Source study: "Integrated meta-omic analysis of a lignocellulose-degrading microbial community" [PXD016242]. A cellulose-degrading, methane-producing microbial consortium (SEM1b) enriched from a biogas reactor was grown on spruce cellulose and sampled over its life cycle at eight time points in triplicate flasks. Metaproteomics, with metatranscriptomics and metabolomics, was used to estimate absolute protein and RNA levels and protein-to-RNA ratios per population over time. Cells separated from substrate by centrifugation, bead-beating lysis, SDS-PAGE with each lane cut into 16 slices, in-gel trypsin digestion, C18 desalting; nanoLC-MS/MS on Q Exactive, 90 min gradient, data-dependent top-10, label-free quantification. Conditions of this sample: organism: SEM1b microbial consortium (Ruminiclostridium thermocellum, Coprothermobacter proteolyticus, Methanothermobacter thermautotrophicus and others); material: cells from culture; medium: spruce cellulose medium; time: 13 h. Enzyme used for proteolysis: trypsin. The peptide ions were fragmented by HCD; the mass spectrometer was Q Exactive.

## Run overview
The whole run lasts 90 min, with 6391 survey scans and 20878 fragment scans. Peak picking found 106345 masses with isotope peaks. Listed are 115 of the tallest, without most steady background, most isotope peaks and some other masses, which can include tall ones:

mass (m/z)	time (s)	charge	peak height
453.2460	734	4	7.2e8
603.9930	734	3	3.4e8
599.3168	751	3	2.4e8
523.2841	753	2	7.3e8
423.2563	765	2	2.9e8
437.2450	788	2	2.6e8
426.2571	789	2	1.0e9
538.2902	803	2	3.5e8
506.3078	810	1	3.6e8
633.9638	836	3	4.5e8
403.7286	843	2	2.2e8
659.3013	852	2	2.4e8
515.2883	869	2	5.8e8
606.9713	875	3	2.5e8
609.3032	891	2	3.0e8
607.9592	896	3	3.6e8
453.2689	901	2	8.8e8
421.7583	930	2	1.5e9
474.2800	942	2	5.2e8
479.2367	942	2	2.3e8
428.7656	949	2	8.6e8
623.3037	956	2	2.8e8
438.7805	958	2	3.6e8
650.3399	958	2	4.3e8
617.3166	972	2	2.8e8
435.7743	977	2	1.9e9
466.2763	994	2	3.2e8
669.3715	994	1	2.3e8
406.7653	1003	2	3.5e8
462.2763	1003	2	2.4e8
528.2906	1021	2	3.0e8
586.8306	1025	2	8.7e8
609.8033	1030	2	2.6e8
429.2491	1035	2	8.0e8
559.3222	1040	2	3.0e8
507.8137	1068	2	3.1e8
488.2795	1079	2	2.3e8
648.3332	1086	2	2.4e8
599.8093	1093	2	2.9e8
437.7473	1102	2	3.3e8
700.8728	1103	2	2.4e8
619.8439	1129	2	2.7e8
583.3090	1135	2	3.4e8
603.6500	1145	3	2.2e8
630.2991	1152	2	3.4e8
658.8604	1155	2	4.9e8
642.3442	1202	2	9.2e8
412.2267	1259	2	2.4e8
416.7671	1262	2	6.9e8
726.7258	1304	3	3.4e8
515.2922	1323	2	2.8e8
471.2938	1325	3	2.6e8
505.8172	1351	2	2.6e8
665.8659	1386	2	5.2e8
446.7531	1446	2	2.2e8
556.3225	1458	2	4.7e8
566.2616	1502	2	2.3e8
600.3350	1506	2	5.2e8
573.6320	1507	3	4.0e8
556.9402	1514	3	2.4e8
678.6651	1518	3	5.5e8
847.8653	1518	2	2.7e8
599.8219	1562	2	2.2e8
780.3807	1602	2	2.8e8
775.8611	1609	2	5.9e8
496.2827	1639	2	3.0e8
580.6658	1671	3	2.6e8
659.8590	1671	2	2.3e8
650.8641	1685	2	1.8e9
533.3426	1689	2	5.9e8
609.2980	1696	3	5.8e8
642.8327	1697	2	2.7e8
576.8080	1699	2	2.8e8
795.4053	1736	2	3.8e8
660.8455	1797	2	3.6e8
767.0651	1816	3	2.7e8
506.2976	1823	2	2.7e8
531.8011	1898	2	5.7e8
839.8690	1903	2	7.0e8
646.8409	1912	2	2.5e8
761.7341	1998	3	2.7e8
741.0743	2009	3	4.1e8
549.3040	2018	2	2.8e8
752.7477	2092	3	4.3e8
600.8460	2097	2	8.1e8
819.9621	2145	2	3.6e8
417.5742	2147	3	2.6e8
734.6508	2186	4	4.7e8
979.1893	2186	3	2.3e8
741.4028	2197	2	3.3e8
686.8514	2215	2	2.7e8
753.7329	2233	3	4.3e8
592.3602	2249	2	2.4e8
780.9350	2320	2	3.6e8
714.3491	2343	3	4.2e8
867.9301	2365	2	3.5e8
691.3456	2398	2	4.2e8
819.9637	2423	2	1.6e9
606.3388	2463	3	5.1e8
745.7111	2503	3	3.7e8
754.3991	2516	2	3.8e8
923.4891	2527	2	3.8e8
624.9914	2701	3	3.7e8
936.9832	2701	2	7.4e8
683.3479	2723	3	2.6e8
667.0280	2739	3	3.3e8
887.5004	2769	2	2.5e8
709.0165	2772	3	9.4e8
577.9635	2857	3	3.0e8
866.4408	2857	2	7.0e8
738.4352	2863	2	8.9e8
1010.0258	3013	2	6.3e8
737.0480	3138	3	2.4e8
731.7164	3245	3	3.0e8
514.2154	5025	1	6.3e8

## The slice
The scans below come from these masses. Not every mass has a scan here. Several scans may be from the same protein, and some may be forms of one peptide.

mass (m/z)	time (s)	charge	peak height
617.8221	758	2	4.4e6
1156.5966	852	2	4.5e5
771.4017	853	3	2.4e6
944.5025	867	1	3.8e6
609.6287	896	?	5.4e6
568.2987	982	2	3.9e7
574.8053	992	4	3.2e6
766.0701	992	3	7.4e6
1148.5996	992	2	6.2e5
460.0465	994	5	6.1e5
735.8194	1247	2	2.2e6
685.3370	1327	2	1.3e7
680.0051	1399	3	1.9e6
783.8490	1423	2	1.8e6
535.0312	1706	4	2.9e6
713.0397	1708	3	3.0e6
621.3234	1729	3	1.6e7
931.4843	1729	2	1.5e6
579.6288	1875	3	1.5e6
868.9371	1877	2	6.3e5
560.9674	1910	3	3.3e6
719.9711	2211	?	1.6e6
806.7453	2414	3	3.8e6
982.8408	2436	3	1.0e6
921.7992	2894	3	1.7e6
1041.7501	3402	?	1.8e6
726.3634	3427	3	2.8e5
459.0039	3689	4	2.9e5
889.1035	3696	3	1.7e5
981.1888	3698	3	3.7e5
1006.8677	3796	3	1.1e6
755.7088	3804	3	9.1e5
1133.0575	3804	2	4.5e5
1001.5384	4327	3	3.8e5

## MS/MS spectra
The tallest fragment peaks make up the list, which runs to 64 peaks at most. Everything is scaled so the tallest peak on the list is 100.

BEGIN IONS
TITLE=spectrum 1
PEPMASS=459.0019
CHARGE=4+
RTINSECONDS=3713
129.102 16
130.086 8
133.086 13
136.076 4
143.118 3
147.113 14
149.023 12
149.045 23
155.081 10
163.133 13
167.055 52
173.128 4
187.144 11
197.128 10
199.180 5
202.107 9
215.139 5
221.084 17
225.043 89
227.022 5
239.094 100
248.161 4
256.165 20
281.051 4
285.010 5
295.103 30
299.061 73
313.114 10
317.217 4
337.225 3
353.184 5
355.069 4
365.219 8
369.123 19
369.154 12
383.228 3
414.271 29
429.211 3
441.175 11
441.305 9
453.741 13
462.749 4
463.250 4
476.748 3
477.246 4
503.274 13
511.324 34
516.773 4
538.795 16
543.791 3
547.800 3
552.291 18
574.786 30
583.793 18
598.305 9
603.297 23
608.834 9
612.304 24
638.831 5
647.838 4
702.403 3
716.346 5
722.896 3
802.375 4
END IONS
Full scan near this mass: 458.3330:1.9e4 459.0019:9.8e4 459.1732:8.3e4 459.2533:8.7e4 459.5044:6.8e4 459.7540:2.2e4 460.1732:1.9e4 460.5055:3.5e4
Interpretation: not identified

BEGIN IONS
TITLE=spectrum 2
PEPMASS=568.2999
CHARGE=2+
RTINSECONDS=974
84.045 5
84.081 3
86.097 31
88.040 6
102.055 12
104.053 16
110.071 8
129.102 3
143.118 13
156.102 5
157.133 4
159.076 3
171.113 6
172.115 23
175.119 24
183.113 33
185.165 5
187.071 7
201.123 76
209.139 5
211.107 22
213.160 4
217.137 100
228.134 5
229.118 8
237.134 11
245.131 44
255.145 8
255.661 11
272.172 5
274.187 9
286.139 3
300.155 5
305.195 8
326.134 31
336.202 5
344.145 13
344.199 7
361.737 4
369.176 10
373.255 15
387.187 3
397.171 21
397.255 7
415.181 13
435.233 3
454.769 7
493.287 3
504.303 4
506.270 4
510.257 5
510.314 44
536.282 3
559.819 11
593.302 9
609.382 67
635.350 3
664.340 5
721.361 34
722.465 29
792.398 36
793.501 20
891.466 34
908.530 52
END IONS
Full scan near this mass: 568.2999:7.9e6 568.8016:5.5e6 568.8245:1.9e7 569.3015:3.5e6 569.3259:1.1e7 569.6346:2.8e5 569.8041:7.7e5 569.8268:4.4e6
Interpretation: MIVAGASAYPR (prob. 0.99)
From: Serine hydroxymethyltransferase (glyA, F4LR98, Tepidanaerobacter acetatoxydans)
Annotated peaks:
86.097,imm. L/I
104.053,imm. M
175.119,y1
217.137,a2
228.134,internal-VAG
245.131,b2
255.145,y2-NH3
272.172,y2
344.199,b3
435.233,y3
506.270,y4
593.302,y5
664.340,y6
721.361,y7
792.398,y8
891.466,y9
Likely co-fragmented peptide: EVDAIVHVVR, 2+, precursor 568.82. Ions: b2 229.118, y2 274.187, b3 344.145, y3 373.255, b4 415.181, y4 510.314, y5 609.382, y6 722.465, y7 793.501, y8 908.530

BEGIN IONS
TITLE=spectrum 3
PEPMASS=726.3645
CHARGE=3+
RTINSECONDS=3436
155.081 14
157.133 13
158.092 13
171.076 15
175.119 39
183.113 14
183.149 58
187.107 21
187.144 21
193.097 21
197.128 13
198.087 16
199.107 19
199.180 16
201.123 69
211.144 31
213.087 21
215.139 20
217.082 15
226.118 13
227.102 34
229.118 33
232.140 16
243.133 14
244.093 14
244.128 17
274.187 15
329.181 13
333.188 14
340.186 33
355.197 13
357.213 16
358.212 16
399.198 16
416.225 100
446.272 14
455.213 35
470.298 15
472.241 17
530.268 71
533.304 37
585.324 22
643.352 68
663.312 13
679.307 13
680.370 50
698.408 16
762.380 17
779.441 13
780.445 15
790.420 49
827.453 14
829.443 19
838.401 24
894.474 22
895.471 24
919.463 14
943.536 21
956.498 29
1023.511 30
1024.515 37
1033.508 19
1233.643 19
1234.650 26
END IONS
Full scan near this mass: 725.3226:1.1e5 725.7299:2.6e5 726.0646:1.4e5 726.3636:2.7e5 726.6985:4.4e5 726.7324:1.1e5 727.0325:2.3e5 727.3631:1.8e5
Interpretation: DIKDIIEETSNEFLNPSGR (prob. 0.99)
From: Replication-associated recombination protein A (Cst_c13140, L7VJM3, Thermoclostridium stercorarium)
Annotated peaks:
158.092,y1-NH3
175.119,y1
201.123,a2
215.139,internal-IE-CO
229.118,b2
232.140,y2
243.133,internal-IE
244.093,internal-NE
244.128,internal-KD
340.186,b3-NH3
357.213,b3
399.198,y4-NH3
416.225,y4
455.213,b4-NH3
470.298,internal-IKDI
472.241,b4
530.268,y5
585.324,b5
643.352,y6
698.408,b6
790.420,y7
827.453,b7
919.463,y8
956.498,b8
1033.508,y9

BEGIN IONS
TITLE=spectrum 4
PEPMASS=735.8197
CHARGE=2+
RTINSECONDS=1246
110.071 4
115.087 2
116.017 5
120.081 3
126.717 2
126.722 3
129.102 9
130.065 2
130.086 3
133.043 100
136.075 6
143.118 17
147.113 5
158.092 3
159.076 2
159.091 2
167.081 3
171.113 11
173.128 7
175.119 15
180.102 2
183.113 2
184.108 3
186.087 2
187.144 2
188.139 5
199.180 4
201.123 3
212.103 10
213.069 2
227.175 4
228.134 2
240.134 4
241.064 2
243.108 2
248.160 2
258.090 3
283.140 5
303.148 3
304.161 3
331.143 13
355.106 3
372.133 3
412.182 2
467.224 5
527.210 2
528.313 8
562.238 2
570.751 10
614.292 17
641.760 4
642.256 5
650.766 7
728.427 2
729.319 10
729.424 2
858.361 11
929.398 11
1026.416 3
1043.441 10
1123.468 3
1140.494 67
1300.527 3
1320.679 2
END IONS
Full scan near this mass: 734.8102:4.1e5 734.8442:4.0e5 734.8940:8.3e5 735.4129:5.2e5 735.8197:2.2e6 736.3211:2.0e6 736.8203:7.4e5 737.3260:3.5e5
Interpretation: GLC[+57.0215]PNAEDFYER (prob. 0.99)
From: UDP-4-keto-6-deoxy-N-acetylglucosamine 4-aminotransferase (Cthe_2221, A3DHJ4, Acetivibrio thermocellus)
Annotated peaks:
120.081,imm. F
133.043,imm. C(cam)
136.075,imm. Y
143.118,a2
158.092,y1-NH3
171.113,b2
175.119,y1
184.108,internal-PN-CO
186.087,internal-NA
212.103,internal-PN
258.090,internal-C[+57.0215]P
283.140,internal-PNA
303.148,a3
304.161,y2
331.143,b3
372.133,internal-C[+57.0215]PN
412.182,internal-PNAE
467.224,y3
527.210,internal-PNAED
562.238,y9-NH3++
570.751,y9++
614.292,y4
641.760,y10-H2O++
642.256,y10-NH3++
650.766,y10++
729.319,y5
858.361,y6
929.398,y7
1026.416,y8-NH3
1043.441,y8
1123.468,y9-NH3
1140.494,y9
1300.527,y10

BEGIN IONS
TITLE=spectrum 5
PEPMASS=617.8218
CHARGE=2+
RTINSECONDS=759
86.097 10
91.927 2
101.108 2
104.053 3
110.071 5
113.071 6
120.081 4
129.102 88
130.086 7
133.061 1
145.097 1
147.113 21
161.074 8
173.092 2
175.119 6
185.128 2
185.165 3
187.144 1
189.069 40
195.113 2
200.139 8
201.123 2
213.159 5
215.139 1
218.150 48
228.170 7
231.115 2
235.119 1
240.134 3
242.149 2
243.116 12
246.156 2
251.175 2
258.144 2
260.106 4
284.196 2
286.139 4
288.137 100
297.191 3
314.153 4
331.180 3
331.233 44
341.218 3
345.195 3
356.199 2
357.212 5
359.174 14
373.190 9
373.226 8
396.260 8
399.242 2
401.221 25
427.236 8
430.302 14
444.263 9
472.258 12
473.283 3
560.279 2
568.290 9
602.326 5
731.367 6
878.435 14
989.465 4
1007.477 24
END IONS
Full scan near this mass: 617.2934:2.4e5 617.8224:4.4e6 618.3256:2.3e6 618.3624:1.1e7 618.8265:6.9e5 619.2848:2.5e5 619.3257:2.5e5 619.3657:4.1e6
Interpretation: VKEFEENLAR (prob. 0.90)
From: UDP-4-keto-6-deoxy-N-acetylglucosamine 4-aminotransferase (Cthe_2221, A3DHJ4, Acetivibrio thermocellus)
Annotated peaks:
86.097,imm. L/I
101.108,imm. K
120.081,imm. F
175.119,y1
228.170,b2
246.156,y2
357.212,b3
473.283,y4
568.290,y9++
602.326,y5
731.367,y6
878.435,y7
989.465,y8-H2O
1007.477,y8

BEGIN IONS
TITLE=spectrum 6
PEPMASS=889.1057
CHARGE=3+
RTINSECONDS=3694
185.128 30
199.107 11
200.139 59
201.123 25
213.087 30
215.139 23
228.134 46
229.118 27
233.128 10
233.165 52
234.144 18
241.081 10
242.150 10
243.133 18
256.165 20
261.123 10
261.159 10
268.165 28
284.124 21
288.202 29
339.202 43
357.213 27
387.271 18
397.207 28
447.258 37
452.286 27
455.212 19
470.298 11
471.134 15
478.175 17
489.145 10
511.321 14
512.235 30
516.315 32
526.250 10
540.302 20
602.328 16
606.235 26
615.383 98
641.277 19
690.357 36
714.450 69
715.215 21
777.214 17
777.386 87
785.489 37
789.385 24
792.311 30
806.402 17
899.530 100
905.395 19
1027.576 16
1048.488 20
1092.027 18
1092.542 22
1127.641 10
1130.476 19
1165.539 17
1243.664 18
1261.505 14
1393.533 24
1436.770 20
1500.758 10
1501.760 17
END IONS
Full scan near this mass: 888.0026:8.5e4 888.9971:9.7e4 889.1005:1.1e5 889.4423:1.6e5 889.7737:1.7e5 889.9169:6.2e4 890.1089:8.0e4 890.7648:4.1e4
Interpretation: FIPYGC[+57.0215]QWIEEDDINAVVEVLR (prob. 0.90)
From: UDP-4-keto-6-deoxy-N-acetylglucosamine 4-aminotransferase (Cthe_2221, A3DHJ4, Acetivibrio thermocellus)
Annotated peaks:
233.165,a2
261.159,b2
288.202,y2
387.271,y3
478.175,internal-PYGC[+57.0215]
489.145,internal-EEDD
516.315,y4
606.235,internal-PYGC[+57.0215]Q
615.383,y5
714.450,y6
785.489,y7
792.311,internal-PYGC[+57.0215]QW
899.530,y8
1127.641,y10
1165.539,b9
1500.758,y13
1501.760,y13 iso1

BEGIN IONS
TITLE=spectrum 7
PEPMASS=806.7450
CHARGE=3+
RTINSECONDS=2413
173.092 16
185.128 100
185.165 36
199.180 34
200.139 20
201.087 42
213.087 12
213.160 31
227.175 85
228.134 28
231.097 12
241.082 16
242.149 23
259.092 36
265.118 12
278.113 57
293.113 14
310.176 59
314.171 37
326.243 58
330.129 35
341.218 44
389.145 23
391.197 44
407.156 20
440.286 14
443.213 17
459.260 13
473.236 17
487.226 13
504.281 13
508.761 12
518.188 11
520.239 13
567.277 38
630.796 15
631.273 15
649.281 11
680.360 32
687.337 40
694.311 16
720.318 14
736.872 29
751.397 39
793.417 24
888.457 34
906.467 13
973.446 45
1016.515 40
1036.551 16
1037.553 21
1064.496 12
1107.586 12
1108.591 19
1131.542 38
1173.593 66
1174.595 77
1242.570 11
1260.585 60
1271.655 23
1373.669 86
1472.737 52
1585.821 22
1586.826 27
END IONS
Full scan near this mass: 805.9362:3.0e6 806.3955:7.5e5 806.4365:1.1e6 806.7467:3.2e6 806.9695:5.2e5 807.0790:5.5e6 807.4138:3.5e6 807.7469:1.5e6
Interpretation: IAEEYNLLVIEDGAHALGAEYK (prob. 0.99)
From: UDP-4-keto-6-deoxy-N-acetylglucosamine 4-aminotransferase (Cthe_2221, A3DHJ4, Acetivibrio thermocellus)
Annotated peaks:
173.092,internal-AE-CO
185.128,b2
185.165,internal-LV-CO
199.180,internal-LL-CO
200.139,internal-NL-CO
201.087,internal-AE
213.160,internal-LV
227.175,internal-LL
228.134,internal-NL
231.097,internal-EE-CO
241.082,internal-EE-H2O
242.149,internal-ALG
259.092,internal-EE
265.118,internal-EY-CO
278.113,internal-YN
293.113,internal-EY
310.176,y2
314.171,b3
326.243,internal-LLV
330.129,internal-AEE
341.218,internal-NLL
389.145,internal-EYN-H2O
391.197,internal-YNL
407.156,internal-EYN
440.286,internal-NLLV
443.213,b4
504.281,internal-YNLL
508.761,y10++
520.239,internal-EYNL
567.277,y5
630.796,y12++
680.360,y6
687.337,y13++
720.318,b6
736.872,y14++
751.397,y7
793.417,y15++
888.457,y8
1016.515,y10
1131.542,y11
1242.570,y12-H2O
1260.585,y12
1373.669,y13
1472.737,y14
1585.821,y15
1586.826,y15 iso1

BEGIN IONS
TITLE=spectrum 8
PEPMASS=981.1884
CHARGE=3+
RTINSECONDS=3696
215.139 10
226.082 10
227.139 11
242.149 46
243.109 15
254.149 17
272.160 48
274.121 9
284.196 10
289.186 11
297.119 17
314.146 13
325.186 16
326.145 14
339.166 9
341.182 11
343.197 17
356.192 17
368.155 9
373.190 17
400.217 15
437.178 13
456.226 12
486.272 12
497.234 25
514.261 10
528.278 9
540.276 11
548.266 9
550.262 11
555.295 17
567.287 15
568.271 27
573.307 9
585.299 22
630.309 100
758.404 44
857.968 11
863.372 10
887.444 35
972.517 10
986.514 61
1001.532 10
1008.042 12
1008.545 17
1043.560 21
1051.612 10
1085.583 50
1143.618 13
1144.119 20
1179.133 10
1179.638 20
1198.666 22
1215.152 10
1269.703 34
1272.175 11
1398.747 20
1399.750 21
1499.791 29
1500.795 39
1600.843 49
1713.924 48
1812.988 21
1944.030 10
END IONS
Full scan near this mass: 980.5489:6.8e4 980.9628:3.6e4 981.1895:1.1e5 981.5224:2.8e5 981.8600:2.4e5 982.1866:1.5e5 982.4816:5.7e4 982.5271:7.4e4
Interpretation: SALQNAASIAAMVLTTEALVVEKPEQEK (prob. 0.99)
From: Chaperonin GroEL (groEL, B5Y894, Coprothermobacter proteolyticus)
Annotated peaks:
215.139,internal-LT
242.149,internal-LQ
243.109,internal-QN
254.149,b3-H2O
272.160,b3
274.121,internal-AAM
284.196,internal-ALV
314.146,internal-QNA
343.197,internal-AASI
356.192,internal-LQN
373.190,internal-AAMV
400.217,b4
497.234,b5-NH3
514.261,b5
567.287,b6-H2O
568.271,b6-NH3
585.299,b6
630.309,y5
758.404,y6
887.444,y7
972.517,y17++
986.514,y8
1008.042,y18++
1008.545,y18++ iso1
1043.560,y19++
1085.583,y9
1143.618,y21++
1144.119,y21++ iso1
1179.133,y22++
1179.638,y22++ iso1
1198.666,y10
1269.703,y11
1398.747,y12
1399.750,y12 iso1
1499.791,y13
1500.795,y13 iso1
1600.843,y14
1713.924,y15
1812.988,y16
1944.030,y17

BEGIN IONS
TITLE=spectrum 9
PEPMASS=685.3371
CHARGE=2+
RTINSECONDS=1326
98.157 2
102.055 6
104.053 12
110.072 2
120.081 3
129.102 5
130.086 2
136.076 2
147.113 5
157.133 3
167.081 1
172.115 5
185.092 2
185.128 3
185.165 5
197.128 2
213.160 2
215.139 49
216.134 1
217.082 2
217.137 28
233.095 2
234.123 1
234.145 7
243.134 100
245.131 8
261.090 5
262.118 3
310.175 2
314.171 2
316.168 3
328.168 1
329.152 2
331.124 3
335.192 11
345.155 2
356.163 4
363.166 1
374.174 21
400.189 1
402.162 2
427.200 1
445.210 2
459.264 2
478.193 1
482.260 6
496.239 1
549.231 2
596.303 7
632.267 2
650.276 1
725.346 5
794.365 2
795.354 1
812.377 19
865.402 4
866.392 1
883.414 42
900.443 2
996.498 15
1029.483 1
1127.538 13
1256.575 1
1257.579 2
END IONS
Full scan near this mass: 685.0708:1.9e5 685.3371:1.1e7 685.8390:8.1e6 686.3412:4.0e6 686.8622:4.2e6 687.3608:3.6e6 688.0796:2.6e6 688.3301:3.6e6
Interpretation: LEMIASENFTSK (prob. 0.99)
From: Serine hydroxymethyltransferase (glyA, F4LR98, Tepidanaerobacter acetatoxydans)
Annotated peaks:
102.055,imm. E
104.053,imm. M
120.081,imm. F
129.102,y1-H2O
130.086,y1-NH3
147.113,y1
157.133,internal-IA-CO
185.128,internal-IA
215.139,a2
216.134,y2-H2O
217.082,internal-SE
217.137,internal-MI-CO
233.095,internal-EM-CO
234.123,internal-NF-CO
234.145,y2
243.134,b2
245.131,internal-MI
261.090,internal-EM
262.118,internal-NF
316.168,internal-MIA
331.124,internal-SEN
335.192,y3
345.155,internal-NFT-H2O
356.163,b3-H2O
363.166,internal-NFT
374.174,b3
402.162,internal-ASEN
445.210,internal-EMIA
478.193,internal-SENF
482.260,y4
596.303,y5
725.346,y6
794.365,y7-H2O
795.354,y7-NH3
812.377,y7
865.402,y8-H2O
866.392,y8-NH3
883.414,y8
996.498,y9
1127.538,y10
1256.575,y11
1257.579,y11 iso1

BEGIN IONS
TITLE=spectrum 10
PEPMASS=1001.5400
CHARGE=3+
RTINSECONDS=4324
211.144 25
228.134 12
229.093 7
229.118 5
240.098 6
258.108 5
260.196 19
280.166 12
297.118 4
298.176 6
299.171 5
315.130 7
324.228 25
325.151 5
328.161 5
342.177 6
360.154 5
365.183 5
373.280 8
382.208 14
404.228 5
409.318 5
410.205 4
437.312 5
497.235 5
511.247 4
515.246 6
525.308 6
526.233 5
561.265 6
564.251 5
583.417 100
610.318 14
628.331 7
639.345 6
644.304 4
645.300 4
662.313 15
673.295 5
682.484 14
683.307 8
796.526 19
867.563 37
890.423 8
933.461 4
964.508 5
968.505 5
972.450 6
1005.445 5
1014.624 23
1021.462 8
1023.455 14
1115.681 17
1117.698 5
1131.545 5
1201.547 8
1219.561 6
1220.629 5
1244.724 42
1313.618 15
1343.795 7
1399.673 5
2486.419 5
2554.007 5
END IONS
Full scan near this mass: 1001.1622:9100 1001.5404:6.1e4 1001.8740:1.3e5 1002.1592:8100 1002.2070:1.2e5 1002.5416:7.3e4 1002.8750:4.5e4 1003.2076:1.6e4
Interpretation: TVEQGLFDMPTVLNNVETFANVPLIIK (prob. 0.99)
From: NADH dehydrogenase (Quinone) (Cthe_0429, A3DCI8, Acetivibrio thermocellus)
Annotated peaks:
211.144,internal-PL
228.134,internal-LN
229.093,internal-NN
229.118,internal-VE
240.098,internal-EQ-H2O
258.108,internal-EQ
260.196,y2
280.166,internal-PTV-H2O
297.118,internal-EQG-H2O
298.176,internal-PTV
299.171,internal-QGL
315.130,internal-EQG
324.228,internal-PLI
328.161,internal-NNV
342.177,internal-LNN
373.280,y3
382.208,internal-ANVP
437.312,internal-PLII
497.235,b5-H2O
515.246,b5
583.417,y5
610.318,b6-H2O
628.331,b6
639.345,internal-PTVLNN
682.484,y6
796.526,y7
867.563,y8
890.423,b8
1014.624,y9
1021.462,b9
1115.681,y10
1201.547,b11-H2O
1219.561,b11
1244.724,y11
1343.795,y12

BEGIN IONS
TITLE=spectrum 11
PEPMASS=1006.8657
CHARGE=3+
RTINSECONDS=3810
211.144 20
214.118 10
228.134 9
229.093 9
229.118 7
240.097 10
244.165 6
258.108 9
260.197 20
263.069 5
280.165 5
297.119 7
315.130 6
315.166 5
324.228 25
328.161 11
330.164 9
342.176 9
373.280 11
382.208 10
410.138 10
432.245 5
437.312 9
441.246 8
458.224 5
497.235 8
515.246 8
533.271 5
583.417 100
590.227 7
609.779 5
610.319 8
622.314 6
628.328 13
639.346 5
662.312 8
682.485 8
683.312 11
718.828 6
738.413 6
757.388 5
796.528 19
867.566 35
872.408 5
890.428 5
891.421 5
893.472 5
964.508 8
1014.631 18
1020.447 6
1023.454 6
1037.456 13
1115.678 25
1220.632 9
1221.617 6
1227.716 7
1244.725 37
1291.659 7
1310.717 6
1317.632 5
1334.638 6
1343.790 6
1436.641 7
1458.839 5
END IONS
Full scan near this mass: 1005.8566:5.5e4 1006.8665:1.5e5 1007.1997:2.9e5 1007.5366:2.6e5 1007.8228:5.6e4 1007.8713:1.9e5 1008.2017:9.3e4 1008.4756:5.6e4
Against scan 10, this peptide measures about 15.98 Da heavier. Shared peaks include that scan's y5, y6, y7, y8, y9, y10, y11 and y12. Shifted by that mass: that scan's b9 to 1037.456.
Interpretation: TVEQGLFDM[+15.9949]PTVLNNVETFANVPLIIK (prob. 0.99)
From: NADH dehydrogenase (Quinone) (Cthe_0429, A3DCI8, Acetivibrio thermocellus)
Annotated peaks:
211.144,internal-PL
214.118,internal-NV
228.134,internal-LN
229.093,internal-NN
229.118,internal-VE
240.097,internal-EQ-H2O
258.108,internal-EQ
260.197,y2
263.069,internal-DM[+15.9949]
297.119,internal-EQG-H2O
315.130,internal-EQG
324.228,internal-PLI
328.161,internal-NNV
330.164,b3
342.176,internal-LNN
373.280,y3
382.208,internal-ANVP
410.138,internal-FDM[+15.9949]
437.312,internal-PLII
441.246,internal-VLNN
458.224,b4
497.235,b5-H2O
515.246,b5
583.417,y5
610.319,b6-H2O
628.328,b6
639.346,internal-PTVLNN
682.485,y6
757.388,b7-H2O
796.528,y7
867.566,y8
872.408,b8-H2O
890.428,b8
1014.631,y9
1037.456,b9
1115.678,y10
1244.725,y11
1334.638,b12
1343.790,y12

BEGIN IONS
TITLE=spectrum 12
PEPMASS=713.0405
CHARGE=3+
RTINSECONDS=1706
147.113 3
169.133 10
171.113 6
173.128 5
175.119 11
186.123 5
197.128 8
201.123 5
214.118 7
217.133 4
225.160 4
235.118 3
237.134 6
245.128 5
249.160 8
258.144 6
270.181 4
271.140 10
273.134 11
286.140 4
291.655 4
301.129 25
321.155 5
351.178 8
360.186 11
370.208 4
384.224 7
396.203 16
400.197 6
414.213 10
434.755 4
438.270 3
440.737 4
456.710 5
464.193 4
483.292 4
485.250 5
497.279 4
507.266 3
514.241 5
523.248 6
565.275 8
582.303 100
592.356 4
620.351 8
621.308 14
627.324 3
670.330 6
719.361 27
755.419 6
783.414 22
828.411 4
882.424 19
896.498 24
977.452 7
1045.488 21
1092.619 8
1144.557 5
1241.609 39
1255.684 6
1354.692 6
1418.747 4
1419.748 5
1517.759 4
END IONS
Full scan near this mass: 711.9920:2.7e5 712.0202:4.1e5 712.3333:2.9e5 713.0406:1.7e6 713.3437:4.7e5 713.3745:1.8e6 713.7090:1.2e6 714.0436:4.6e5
Interpretation: IGVNVHYIPVYYHPFYR (prob. 0.99)
From: UDP-4-keto-6-deoxy-N-acetylglucosamine 4-aminotransferase (Cthe_2221, A3DHJ4, Acetivibrio thermocellus)
Annotated peaks:
169.133,internal-PV-CO
171.113,b2
175.119,y1
186.123,internal-VN-CO
197.128,internal-PV
214.118,internal-VN
217.133,internal-PF-CO
235.118,internal-HP
237.134,internal-VH
245.128,internal-PF
270.181,b3
271.140,internal-GVN
273.134,internal-HY-CO
291.655,y4++
301.129,internal-HY
321.155,y2-NH3
351.178,internal-NVH
360.186,y5++
370.208,internal-GVNV
384.224,b4
400.197,internal-VHY
414.213,internal-HYI
464.193,internal-YYH
483.292,b5
485.250,y3
497.279,b9++
514.241,internal-NVHY
523.248,y7++
565.275,y4-NH3
582.303,y4
592.356,a6
620.351,b6
621.308,y9++
719.361,y5
755.419,a7
783.414,b7
882.424,y6
896.498,b8
1045.488,y7
1092.619,b10
1144.557,y8
1241.609,y9
1255.684,b11
1354.692,y10
1418.747,b12
1419.748,b12 iso1
1517.759,y11

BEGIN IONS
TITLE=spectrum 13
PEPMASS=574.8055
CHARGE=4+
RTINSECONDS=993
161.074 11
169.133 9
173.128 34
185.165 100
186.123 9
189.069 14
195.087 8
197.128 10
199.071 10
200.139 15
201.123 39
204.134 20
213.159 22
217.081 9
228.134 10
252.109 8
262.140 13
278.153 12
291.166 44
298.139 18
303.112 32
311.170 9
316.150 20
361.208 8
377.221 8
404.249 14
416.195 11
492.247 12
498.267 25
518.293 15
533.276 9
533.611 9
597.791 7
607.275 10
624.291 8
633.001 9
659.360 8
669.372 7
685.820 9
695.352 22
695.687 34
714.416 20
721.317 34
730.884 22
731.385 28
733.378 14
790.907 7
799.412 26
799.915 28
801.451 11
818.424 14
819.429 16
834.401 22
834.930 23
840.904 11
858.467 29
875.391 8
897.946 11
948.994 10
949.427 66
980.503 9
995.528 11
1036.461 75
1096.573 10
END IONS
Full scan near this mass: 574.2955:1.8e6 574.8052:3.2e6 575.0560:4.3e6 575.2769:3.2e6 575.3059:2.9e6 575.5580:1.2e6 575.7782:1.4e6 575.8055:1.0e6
Interpretation: VLGMNLAHGGHLTHGSPVNISGK (prob. 0.99)
From: Serine hydroxymethyltransferase (glyA, F4LR98, Tepidanaerobacter acetatoxydans)
Annotated peaks:
185.165,a2
186.123,y2-H2O
204.134,y2
213.159,b2
252.109,internal-HGG
291.166,y3
303.112,internal-GMN
311.170,internal-PVN
404.249,y4
416.195,internal-LGMN
498.267,y10++
518.293,y5
533.276,y16+++
533.611,y16+++ iso1
695.352,y21+++
695.687,y21+++ iso1
714.416,y7
730.884,y15++
731.385,y15++ iso1
799.412,y16++
799.915,y16++ iso1
801.451,y8
834.930,y17++
858.467,y9
995.528,y10
1096.573,y11
Likely co-fragmented peptide: LSDLNDDVMK, 2+, precursor 575.28. Ions: b2 201.123, y2 278.153, b3 316.150, y3 377.221, y4 492.247, y5 607.275, y6 721.317, y7 834.401, y8 949.427, y9 1036.461

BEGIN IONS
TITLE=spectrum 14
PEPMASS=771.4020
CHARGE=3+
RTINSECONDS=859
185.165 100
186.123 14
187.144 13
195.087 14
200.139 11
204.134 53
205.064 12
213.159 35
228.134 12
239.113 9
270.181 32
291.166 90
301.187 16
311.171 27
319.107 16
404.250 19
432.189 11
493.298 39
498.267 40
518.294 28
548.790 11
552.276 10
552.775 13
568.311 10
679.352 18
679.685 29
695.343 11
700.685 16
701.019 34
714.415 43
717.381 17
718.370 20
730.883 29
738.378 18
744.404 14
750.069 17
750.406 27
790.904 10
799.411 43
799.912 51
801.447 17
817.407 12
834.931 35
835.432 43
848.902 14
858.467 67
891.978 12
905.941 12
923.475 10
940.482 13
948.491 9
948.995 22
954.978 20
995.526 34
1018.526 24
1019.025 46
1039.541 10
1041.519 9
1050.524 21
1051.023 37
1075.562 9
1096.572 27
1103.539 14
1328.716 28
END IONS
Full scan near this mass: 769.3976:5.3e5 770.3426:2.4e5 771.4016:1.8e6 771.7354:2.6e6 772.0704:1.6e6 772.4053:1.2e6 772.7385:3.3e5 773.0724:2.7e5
Compared with scan 13, the neutral mass is about 15.99 Da heavier. Shared peaks include scan 13's y8, y9, y10, y10++, y11, y15++, y16++ and y17++. Shifted by that mass, divided by the ion's charge: scan 13's y21+++ to 700.685.
Interpretation: VLGM[+15.9949]NLAHGGHLTHGSPVNISGK (prob. 0.99)
From: Serine hydroxymethyltransferase (glyA, F4LR98, Tepidanaerobacter acetatoxydans)
Annotated peaks:
185.165,a2
186.123,y2-H2O
195.087,internal-HG
200.139,internal-NL-CO
204.134,y2
205.064,internal-GM[+15.9949]
213.159,b2
228.134,internal-NL
239.113,internal-TH
270.181,b3
291.166,y3
311.171,internal-PVN
319.107,internal-GM[+15.9949]N
404.250,y4
432.189,internal-LGM[+15.9949]N
498.267,y10++
518.294,y5
548.790,y11++
552.276,b11++
552.775,b11++ iso1
568.311,internal-PVNISG
700.685,y21+++
701.019,y21+++ iso1
714.415,y7
730.883,y15++
738.378,y22+++
750.069,parent-CH4SO+++
750.406,parent-CH4SO+++ iso1
799.411,y16++
799.912,y16++ iso1
801.447,y8
834.931,y17++
835.432,y17++ iso1
858.467,y9
948.491,y19++
954.978,b19++
995.526,y10
1018.526,y21-CH4SO++
1019.025,y21-CH4SO++ iso1
1039.541,b11-CH4SO
1041.519,y21-H2O++
1050.524,y21++
1051.023,y21++ iso1
1096.572,y11
1103.539,b11
1328.716,y13-H2O

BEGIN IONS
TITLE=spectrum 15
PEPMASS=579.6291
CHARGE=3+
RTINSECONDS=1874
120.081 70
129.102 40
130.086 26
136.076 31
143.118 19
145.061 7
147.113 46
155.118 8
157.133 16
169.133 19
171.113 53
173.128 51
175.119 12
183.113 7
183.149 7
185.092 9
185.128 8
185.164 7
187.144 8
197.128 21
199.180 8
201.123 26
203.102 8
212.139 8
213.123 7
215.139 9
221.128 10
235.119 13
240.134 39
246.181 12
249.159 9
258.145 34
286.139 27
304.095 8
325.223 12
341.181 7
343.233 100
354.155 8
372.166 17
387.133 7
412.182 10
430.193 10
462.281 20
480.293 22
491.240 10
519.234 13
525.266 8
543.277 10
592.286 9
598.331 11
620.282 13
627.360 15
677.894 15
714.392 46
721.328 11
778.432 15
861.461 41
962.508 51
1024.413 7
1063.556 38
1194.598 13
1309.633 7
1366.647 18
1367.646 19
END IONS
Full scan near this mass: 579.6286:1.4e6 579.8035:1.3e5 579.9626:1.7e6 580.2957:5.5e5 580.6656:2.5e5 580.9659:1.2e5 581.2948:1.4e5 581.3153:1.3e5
Interpretation: IGSLGDMTTFSFHPVK (prob. 0.99)
From: UDP-4-keto-6-deoxy-N-acetylglucosamine 4-aminotransferase (Cthe_2221, A3DHJ4, Acetivibrio thermocellus)
Annotated peaks:
120.081,imm. F
129.102,y1-H2O
130.086,y1-NH3
143.118,a2
145.061,internal-GS
147.113,y1
169.133,internal-PV-CO
171.113,b2
173.128,internal-SL-CO
183.113,internal-SL-H2O
185.092,internal-TT-H2O
197.128,internal-PV
201.123,internal-SL
203.102,internal-TT
235.119,internal-HP
240.134,b3-H2O
246.181,y2
258.145,b3
286.139,internal-LGD
304.095,internal-GDM
325.223,y3-H2O
343.233,y3
354.155,internal-SFH-H2O
372.166,internal-SFH
462.281,y4-H2O
480.293,y4
519.234,internal-FSFH
525.266,b6-H2O
543.277,b6
627.360,y5
714.392,y6
861.461,y7
962.508,y8
1063.556,y9
1194.598,y10
1309.633,y11
1366.647,y12
1367.646,y12 iso1

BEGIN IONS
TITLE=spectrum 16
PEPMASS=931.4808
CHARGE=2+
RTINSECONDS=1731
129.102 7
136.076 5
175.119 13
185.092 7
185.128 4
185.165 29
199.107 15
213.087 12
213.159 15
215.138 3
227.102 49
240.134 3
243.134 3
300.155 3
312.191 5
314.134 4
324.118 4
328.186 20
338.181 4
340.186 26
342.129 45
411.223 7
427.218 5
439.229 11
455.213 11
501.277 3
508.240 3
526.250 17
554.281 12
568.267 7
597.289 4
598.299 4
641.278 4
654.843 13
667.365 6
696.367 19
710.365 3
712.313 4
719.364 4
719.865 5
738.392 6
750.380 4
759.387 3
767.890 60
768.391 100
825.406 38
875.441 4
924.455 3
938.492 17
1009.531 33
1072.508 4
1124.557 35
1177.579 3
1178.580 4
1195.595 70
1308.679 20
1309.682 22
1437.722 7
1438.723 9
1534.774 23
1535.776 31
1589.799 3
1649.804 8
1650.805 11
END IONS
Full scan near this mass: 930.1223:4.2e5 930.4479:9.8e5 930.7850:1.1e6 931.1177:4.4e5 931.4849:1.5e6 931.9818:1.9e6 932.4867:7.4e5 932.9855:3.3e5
Interpretation: LVDPEIADAIEKETYR (prob. 0.99)
From: Serine hydroxymethyltransferase (glyA, F4LR98, Tepidanaerobacter acetatoxydans)
Annotated peaks:
136.076,imm. Y
175.119,y1
185.092,internal-DP-CO
185.128,internal-IA
185.165,a2
199.107,internal-PE-CO
213.087,internal-DP
213.159,b2
215.138,internal-EI-CO
227.102,internal-PE
243.134,internal-EI
300.155,internal-IAD
324.118,internal-DPE-H2O
328.186,b3
338.181,y2
340.186,internal-PEI
342.129,internal-DPE
411.223,internal-PEIA
439.229,y3
455.213,internal-DPEI
526.250,internal-PEIAD
554.281,b5
568.267,y4
597.289,internal-PEIADA
598.299,y10++
654.843,y11++
667.365,b6
696.367,y5
710.365,y12-H2O++
719.364,y12++
719.865,y12++ iso1
767.890,y13++
768.391,y13++ iso1
825.406,y6
938.492,y7
1009.531,y8
1124.557,y9
1177.579,y10-H2O
1195.595,y10
1308.679,y11
1309.682,y11 iso1
1437.722,y12
1438.723,y12 iso1
1534.774,y13
1535.776,y13 iso1
1649.804,y14
1650.805,y14 iso1

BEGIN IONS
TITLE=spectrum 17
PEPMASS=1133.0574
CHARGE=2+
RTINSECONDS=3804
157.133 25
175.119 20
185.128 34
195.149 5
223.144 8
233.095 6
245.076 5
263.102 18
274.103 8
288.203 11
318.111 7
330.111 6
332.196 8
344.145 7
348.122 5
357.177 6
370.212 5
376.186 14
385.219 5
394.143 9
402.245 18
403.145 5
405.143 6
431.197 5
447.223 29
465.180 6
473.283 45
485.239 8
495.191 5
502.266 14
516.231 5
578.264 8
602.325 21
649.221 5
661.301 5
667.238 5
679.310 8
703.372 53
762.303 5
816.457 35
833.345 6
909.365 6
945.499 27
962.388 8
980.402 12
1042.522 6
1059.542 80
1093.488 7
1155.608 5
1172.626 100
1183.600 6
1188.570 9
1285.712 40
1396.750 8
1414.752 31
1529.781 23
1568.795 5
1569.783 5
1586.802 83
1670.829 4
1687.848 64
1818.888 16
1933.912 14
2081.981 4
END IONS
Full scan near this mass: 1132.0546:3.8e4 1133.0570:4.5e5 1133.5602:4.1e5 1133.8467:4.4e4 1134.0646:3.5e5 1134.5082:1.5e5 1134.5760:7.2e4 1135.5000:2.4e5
Interpretation: ALFDMTGDEIINEITEANLR (prob. 0.99)
From: NADH dehydrogenase (Quinone) (Cthe_0429, A3DCI8, Acetivibrio thermocellus)
Annotated peaks:
157.133,a2
175.119,y1
185.128,b2
233.095,internal-MT
245.076,internal-DE
263.102,internal-FD
274.103,internal-TGD
288.203,y2
330.111,internal-DMT-H2O
332.196,b3
348.122,internal-DMT
357.177,internal-INE
376.186,internal-LFD
385.219,y3-NH3
394.143,internal-FDM
402.245,y3
403.145,internal-TGDE
405.143,internal-DMTG
447.223,b4
473.283,y4
495.191,internal-FDMT
578.264,b5
602.325,y5
661.301,b6-H2O
679.310,b6
703.372,y6
816.457,y7
833.345,b8-H2O
945.499,y8
962.388,b9-H2O
980.402,b9
1042.522,y9-NH3
1059.542,y9
1093.488,b10
1155.608,y10-NH3
1172.626,y10
1188.570,b11-H2O
1285.712,y11
1396.750,y12-H2O
1414.752,y12
1529.781,y13
1568.795,y14-H2O
1569.783,y14-NH3
1586.802,y14
1670.829,y15-NH3
1687.848,y15
1818.888,y16
1933.912,y17

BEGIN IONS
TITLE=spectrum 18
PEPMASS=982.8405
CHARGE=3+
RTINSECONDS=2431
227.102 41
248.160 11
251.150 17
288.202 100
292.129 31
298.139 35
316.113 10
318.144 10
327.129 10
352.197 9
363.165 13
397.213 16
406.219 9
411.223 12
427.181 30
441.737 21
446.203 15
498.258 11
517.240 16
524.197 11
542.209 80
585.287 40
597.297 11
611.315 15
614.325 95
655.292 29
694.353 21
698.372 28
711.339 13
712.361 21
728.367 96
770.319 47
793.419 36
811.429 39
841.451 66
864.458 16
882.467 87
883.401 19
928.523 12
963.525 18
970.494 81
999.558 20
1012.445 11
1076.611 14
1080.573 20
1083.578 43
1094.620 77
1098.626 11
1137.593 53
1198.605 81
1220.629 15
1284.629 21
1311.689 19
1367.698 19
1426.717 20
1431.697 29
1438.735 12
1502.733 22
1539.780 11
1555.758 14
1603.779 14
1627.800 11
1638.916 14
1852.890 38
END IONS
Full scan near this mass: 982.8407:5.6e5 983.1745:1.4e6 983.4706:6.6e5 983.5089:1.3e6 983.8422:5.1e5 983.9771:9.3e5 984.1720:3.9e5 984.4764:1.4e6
Interpretation: IHTSTATVAVLPEAEDIDIEINPNDIR (prob. 0.98)
From: Peptide chain release factor 1 (prfA, A0A1H2R477, Tepidimicrobium xylanilyticum)
Annotated peaks:
227.102,internal-PE
251.150,b2
288.202,y2
298.139,internal-PEA
316.113,internal-AED
327.129,internal-PND
352.197,b3
397.213,b8-H2O++
406.219,b8++
411.223,internal-LPEA
427.181,internal-PEAE
441.737,b9++
542.209,internal-PEAED
597.297,y5-NH3
611.315,b6
614.325,y5
655.292,internal-PEAEDI
694.353,b7-H2O
711.339,y6-NH3
712.361,b7
728.367,y6
793.419,b8-H2O
811.429,b8
841.451,y7
864.458,b9-H2O
882.467,b9
963.525,b10-H2O
970.494,y8
1076.611,b11-H2O
1083.578,y9
1094.620,b11
1198.605,y10
1311.689,y11
1426.717,y12
1555.758,y13
1852.890,y16

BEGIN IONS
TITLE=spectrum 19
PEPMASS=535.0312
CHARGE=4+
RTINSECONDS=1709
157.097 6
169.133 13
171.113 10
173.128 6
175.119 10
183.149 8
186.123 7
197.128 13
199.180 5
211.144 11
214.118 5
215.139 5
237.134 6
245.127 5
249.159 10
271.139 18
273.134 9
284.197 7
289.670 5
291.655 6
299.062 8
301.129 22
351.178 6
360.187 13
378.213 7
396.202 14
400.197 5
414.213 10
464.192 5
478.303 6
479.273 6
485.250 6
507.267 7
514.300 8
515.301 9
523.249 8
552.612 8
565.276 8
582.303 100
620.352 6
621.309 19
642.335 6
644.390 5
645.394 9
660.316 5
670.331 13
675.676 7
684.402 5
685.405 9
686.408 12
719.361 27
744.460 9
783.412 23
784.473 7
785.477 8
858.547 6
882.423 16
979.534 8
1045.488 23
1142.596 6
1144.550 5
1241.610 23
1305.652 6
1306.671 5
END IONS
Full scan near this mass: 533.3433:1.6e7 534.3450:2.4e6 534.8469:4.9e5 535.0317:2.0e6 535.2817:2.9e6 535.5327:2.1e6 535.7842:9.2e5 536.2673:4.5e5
The same neutral mass as scan 12, at another charge and at about the same time. Shared peaks include that scan's y5, y5++, y6, y7, y7++, y8, y9 and y9++.
Interpretation: IGVNVHYIPVYYHPFYR (prob. 0.99)
From: UDP-4-keto-6-deoxy-N-acetylglucosamine 4-aminotransferase (Cthe_2221, A3DHJ4, Acetivibrio thermocellus)
Annotated peaks:
157.097,internal-GV
169.133,internal-PV-CO
171.113,b2
175.119,y1
183.149,internal-IP-CO
186.123,internal-VN-CO
197.128,internal-PV
211.144,internal-IP
214.118,internal-VN
237.134,internal-VH
245.127,internal-PF
271.139,internal-GVN
273.134,internal-HY-CO
291.655,y4++
301.129,internal-HY
351.178,internal-NVH
360.187,y5++
400.197,internal-VHY
414.213,internal-HYI
464.192,internal-YYH
485.250,y3
523.249,y7++
565.276,y4-NH3
582.303,y4
620.352,b6
621.309,y9++
660.316,internal-PVYYH
719.361,y5
783.412,b7
882.423,y6
1045.488,y7
1144.550,y8
1241.610,y9

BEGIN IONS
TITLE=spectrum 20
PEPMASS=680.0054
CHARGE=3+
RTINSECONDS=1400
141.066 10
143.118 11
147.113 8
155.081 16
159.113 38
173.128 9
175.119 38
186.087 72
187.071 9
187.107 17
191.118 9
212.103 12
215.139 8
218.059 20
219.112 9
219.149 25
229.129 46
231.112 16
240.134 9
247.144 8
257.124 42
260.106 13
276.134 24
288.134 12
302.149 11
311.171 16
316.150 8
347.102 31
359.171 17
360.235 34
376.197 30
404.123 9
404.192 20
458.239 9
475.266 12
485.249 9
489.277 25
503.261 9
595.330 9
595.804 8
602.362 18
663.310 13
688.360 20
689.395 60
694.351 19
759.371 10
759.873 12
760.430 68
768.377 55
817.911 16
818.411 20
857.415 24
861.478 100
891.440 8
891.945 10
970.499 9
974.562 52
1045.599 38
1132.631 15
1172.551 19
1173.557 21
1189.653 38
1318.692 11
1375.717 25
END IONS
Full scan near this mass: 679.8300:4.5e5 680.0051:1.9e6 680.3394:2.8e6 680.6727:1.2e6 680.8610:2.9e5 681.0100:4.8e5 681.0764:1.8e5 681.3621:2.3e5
Interpretation: GAGAFVC[+57.0215]GEGSALTASIEGKR (prob. 0.99)
From: NADH dehydrogenase (Quinone) (Cthe_0429, A3DCI8, Acetivibrio thermocellus)
Annotated peaks:
175.119,y1
186.087,b3
187.071,internal-GE
191.118,internal-AF-CO
215.139,internal-LT
218.059,internal-C[+57.0215]G
219.112,internal-AF
219.149,internal-FV-CO
229.129,a4
247.144,internal-FV
257.124,b4
260.106,internal-VC[+57.0215]
276.134,internal-GAF
347.102,internal-C[+57.0215]GE
360.235,y3
376.197,a5
404.123,internal-C[+57.0215]GEG
404.192,b5
475.266,a6
485.249,b6-H2O
489.277,y4
503.261,b6
595.330,y12++
602.362,y5
688.360,y14++
689.395,y6
759.371,y15-H2O++
759.873,y15-H2O++ iso1
760.430,y7
768.377,y15++
817.911,y16++
818.411,y16++ iso1
861.478,y8
891.440,y17++
891.945,y17++ iso1
974.562,y9
1045.599,y10
1132.631,y11
1189.653,y12
1318.692,y13
1375.717,y14

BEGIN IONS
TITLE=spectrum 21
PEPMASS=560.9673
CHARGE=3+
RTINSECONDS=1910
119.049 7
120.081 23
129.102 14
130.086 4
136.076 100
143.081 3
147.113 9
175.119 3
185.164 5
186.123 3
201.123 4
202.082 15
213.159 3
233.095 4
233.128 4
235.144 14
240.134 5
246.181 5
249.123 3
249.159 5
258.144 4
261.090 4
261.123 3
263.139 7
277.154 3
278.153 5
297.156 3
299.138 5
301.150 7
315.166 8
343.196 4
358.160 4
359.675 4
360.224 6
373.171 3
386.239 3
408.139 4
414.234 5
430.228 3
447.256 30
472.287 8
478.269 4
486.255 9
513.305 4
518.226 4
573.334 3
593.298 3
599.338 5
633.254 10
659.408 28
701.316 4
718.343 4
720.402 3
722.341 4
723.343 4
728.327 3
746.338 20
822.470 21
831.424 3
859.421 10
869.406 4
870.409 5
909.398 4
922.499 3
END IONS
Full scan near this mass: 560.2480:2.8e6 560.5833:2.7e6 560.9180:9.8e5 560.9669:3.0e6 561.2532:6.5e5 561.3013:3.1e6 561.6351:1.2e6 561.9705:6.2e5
Interpretation: MEKEDILYVISNVK (prob. 0.99)
From: UDP-4-keto-6-deoxy-N-acetylglucosamine 4-aminotransferase (Cthe_2221, A3DHJ4, Acetivibrio thermocellus)
Annotated peaks:
129.102,y1-H2O
130.086,y1-NH3
136.076,imm. Y
147.113,y1
185.164,internal-VI-CO
201.123,internal-IS
202.082,internal-SN
213.159,internal-VI
233.095,a2
235.144,internal-YV-CO
240.134,internal-EK-H2O
246.181,y2
249.159,internal-LY-CO
258.144,internal-EK
261.090,b2
263.139,internal-YV
277.154,internal-LY
297.156,internal-ISN-H2O
301.150,internal-SNV
315.166,internal-ISN
343.196,y3-NH3
358.160,internal-EDI
360.224,y3
373.171,internal-KED
414.234,internal-VISN
430.228,y4-NH3
447.256,y4
486.255,internal-KEDI
518.226,b4
573.334,y10-H2O++
633.254,b5
659.408,y6
718.343,a6
728.327,b6-H2O
746.338,b6
822.470,y7
831.424,a7
859.421,b7
Likely co-fragmented peptide: AAYEDPYFEDSLMK, 3+, precursor 560.25. Ions: b2 143.081, y2 278.153, y4 478.269, y5 593.298, y6 722.341, y7 869.406

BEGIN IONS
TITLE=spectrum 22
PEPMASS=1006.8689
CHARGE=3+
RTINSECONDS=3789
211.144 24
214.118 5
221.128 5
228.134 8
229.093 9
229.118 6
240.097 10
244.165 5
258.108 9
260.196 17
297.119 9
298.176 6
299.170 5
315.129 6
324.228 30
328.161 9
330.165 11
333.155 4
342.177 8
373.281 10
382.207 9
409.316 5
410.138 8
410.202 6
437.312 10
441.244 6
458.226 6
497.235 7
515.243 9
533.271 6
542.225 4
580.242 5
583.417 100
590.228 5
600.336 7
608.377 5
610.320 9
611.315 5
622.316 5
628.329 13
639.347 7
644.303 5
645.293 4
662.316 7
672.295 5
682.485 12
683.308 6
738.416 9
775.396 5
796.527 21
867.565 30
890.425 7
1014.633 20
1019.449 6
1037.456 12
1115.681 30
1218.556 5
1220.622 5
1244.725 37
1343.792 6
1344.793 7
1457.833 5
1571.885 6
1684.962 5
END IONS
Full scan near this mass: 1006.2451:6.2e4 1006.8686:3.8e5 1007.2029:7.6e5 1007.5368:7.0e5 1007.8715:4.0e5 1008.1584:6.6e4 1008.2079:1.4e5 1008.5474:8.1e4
The same precursor as scan 11 and at about the same time. Shared peaks include that scan's y5, y6, y7, y8, y9, y10, y11 and y12.
Interpretation: TVEQGLFDM[+15.9949]PTVLNNVETFANVPLIIK (prob. 0.99)
From: NADH dehydrogenase (Quinone) (Cthe_0429, A3DCI8, Acetivibrio thermocellus)
Annotated peaks:
211.144,internal-PL
214.118,internal-NV
228.134,internal-LN
229.093,internal-NN
229.118,internal-VE
240.097,internal-EQ-H2O
258.108,internal-EQ
260.196,y2
297.119,internal-EQG-H2O
298.176,internal-PTV
299.170,internal-QGL
315.129,internal-EQG
324.228,internal-PLI
328.161,internal-NNV
330.165,b3
333.155,internal-FAN
342.177,internal-LNN
373.281,y3
382.207,internal-ANVP
410.138,internal-FDM[+15.9949]
437.312,internal-PLII
441.244,internal-VLNN
458.226,b4
497.235,b5-H2O
515.243,b5
583.417,y5
600.336,a6
610.320,b6-H2O
628.329,b6
639.347,internal-PTVLNN
682.485,y6
775.396,b7
796.527,y7
867.565,y8
890.425,b8
1014.633,y9
1019.449,b9-H2O
1037.456,b9
1115.681,y10
1244.725,y11
1343.792,y12
1344.793,y12 iso1
1457.833,y13
1571.885,y14
1684.962,y15

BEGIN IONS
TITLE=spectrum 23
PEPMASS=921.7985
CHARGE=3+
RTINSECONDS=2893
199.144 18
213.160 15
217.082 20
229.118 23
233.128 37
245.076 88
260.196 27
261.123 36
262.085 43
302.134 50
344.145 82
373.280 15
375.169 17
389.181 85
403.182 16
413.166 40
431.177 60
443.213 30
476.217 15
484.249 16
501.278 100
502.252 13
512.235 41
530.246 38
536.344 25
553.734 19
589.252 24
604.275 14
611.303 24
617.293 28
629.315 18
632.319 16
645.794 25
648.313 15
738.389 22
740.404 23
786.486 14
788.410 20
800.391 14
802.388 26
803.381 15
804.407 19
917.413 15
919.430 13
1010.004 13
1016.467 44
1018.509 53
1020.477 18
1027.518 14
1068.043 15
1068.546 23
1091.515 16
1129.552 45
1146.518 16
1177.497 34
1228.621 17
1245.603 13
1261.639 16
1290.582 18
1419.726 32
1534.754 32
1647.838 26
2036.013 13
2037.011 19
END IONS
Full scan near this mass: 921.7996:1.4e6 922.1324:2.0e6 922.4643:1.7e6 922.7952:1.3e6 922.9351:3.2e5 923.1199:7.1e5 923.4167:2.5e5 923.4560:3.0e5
Interpretation: SVDEVVVPYQLDGTDSSWHLYILK (prob. 0.99)
From: UDP-4-keto-6-deoxy-N-acetylglucosamine 4-aminotransferase (Cthe_2221, A3DHJ4, Acetivibrio thermocellus)
Annotated peaks:
260.196,y2
302.134,b3
344.145,internal-VDE
373.280,y3
389.181,internal-PYQ
403.182,a4
413.166,b4-H2O
431.177,b4
443.213,internal-VDEV
502.252,a5
512.235,b5-H2O
530.246,b5
536.344,y4
611.303,b6-H2O
617.293,internal-PYQLD
629.315,b6
786.486,y6
1010.004,y17-NH3++
1018.509,y17++
1068.043,y18++
1068.546,y18++ iso1
1419.726,y12
1534.754,y13
1647.838,y14
2036.013,y17
2037.011,y17 iso1
Likely co-fragmented peptide: NM[+15.9949]ITGAAQMDGAILVVAATDGVM[+15.9949]PQTR, 3+, precursor 921.79. Ions: b2 262.085, b3 375.169, b4 476.217, y4 501.278, b6 604.275, y5 648.313, y7 804.407, y8 919.430, y9 1020.477, y10 1091.515, b12 1177.497, b13 1290.582

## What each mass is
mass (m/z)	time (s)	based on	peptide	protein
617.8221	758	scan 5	VKEFEENLAR	UDP-4-keto-6-deoxy-N-acetylglucosamine 4-aminotransferase (A3DHJ4)
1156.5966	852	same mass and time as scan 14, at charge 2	VLGM[+15.9949]NLAHGGHLTHGSPVNISGK	glyA
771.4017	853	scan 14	VLGM[+15.9949]NLAHGGHLTHGSPVNISGK	glyA
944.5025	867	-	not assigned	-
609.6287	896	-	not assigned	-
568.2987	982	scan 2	MIVAGASAYPR	glyA
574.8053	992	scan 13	VLGMNLAHGGHLTHGSPVNISGK	glyA
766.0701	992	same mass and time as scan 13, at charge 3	VLGMNLAHGGHLTHGSPVNISGK	glyA
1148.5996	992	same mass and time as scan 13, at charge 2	VLGMNLAHGGHLTHGSPVNISGK	glyA
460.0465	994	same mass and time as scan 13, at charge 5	VLGMNLAHGGHLTHGSPVNISGK	glyA
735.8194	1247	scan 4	GLC[+57.0215]PNAEDFYER	UDP-4-keto-6-deoxy-N-acetylglucosamine 4-aminotransferase (A3DHJ4)
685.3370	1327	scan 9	LEMIASENFTSK	glyA
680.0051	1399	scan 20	GAGAFVC[+57.0215]GEGSALTASIEGKR	NADH dehydrogenase (Quinone) (A3DCI8)
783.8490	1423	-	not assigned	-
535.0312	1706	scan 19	IGVNVHYIPVYYHPFYR	UDP-4-keto-6-deoxy-N-acetylglucosamine 4-aminotransferase (A3DHJ4)
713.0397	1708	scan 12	IGVNVHYIPVYYHPFYR	UDP-4-keto-6-deoxy-N-acetylglucosamine 4-aminotransferase (A3DHJ4)
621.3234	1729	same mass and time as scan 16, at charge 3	LVDPEIADAIEKETYR	glyA
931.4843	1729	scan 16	LVDPEIADAIEKETYR	glyA
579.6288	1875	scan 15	IGSLGDMTTFSFHPVK	UDP-4-keto-6-deoxy-N-acetylglucosamine 4-aminotransferase (A3DHJ4)
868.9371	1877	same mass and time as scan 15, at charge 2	IGSLGDMTTFSFHPVK	UDP-4-keto-6-deoxy-N-acetylglucosamine 4-aminotransferase (A3DHJ4)
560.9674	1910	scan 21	MEKEDILYVISNVK	UDP-4-keto-6-deoxy-N-acetylglucosamine 4-aminotransferase (A3DHJ4)
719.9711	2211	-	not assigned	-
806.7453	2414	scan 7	IAEEYNLLVIEDGAHALGAEYK	UDP-4-keto-6-deoxy-N-acetylglucosamine 4-aminotransferase (A3DHJ4)
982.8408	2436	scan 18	IHTSTATVAVLPEAEDIDIEINPNDIR	prfA
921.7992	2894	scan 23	SVDEVVVPYQLDGTDSSWHLYILK	UDP-4-keto-6-deoxy-N-acetylglucosamine 4-aminotransferase (A3DHJ4)
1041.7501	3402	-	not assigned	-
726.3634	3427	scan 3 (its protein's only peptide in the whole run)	DIKDIIEETSNEFLNPSGR	Replication-associated recombination protein A (L7VJM3) (rests on one peptide)
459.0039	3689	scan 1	not assigned	-
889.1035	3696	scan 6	FIPYGC[+57.0215]QWIEEDDINAVVEVLR	UDP-4-keto-6-deoxy-N-acetylglucosamine 4-aminotransferase (A3DHJ4)
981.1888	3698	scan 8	SALQNAASIAAMVLTTEALVVEKPEQEK	groEL
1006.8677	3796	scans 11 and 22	TVEQGLFDM[+15.9949]PTVLNNVETFANVPLIIK	NADH dehydrogenase (Quinone) (A3DCI8)
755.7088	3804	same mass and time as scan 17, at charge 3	ALFDMTGDEIINEITEANLR	NADH dehydrogenase (Quinone) (A3DCI8)
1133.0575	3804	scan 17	ALFDMTGDEIINEITEANLR	NADH dehydrogenase (Quinone) (A3DCI8)
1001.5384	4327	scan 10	TVEQGLFDMPTVLNNVETFANVPLIIK	NADH dehydrogenase (Quinone) (A3DCI8)

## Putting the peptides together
- Scans 2, 9, 13, 14 and 16: 4 peptides of Serine hydroxymethyltransferase (glyA, F4LR98, Tepidanaerobacter acetatoxydans). These scans cover residues 6-21, 26-37, 112-134 and 166-176 of its 412 residues.
- Scans 4, 5, 6, 7, 12, 15, 19, 21 and 23: 8 peptides of UDP-4-keto-6-deoxy-N-acetylglucosamine 4-aminotransferase (Cthe_2221, A3DHJ4, Acetivibrio thermocellus). These scans cover residues 9-30, 40-49, 148-169, 173-188, 279-302, 324-340, 347-358 and 368-381 of its 389 residues.
- Scans 10, 11, 17, 20 and 22: 3 peptides of NADH dehydrogenase (Quinone) (Cthe_0429, A3DCI8, Acetivibrio thermocellus). These scans cover residues 173-192, 305-325 and 335-361 of its 624 residues.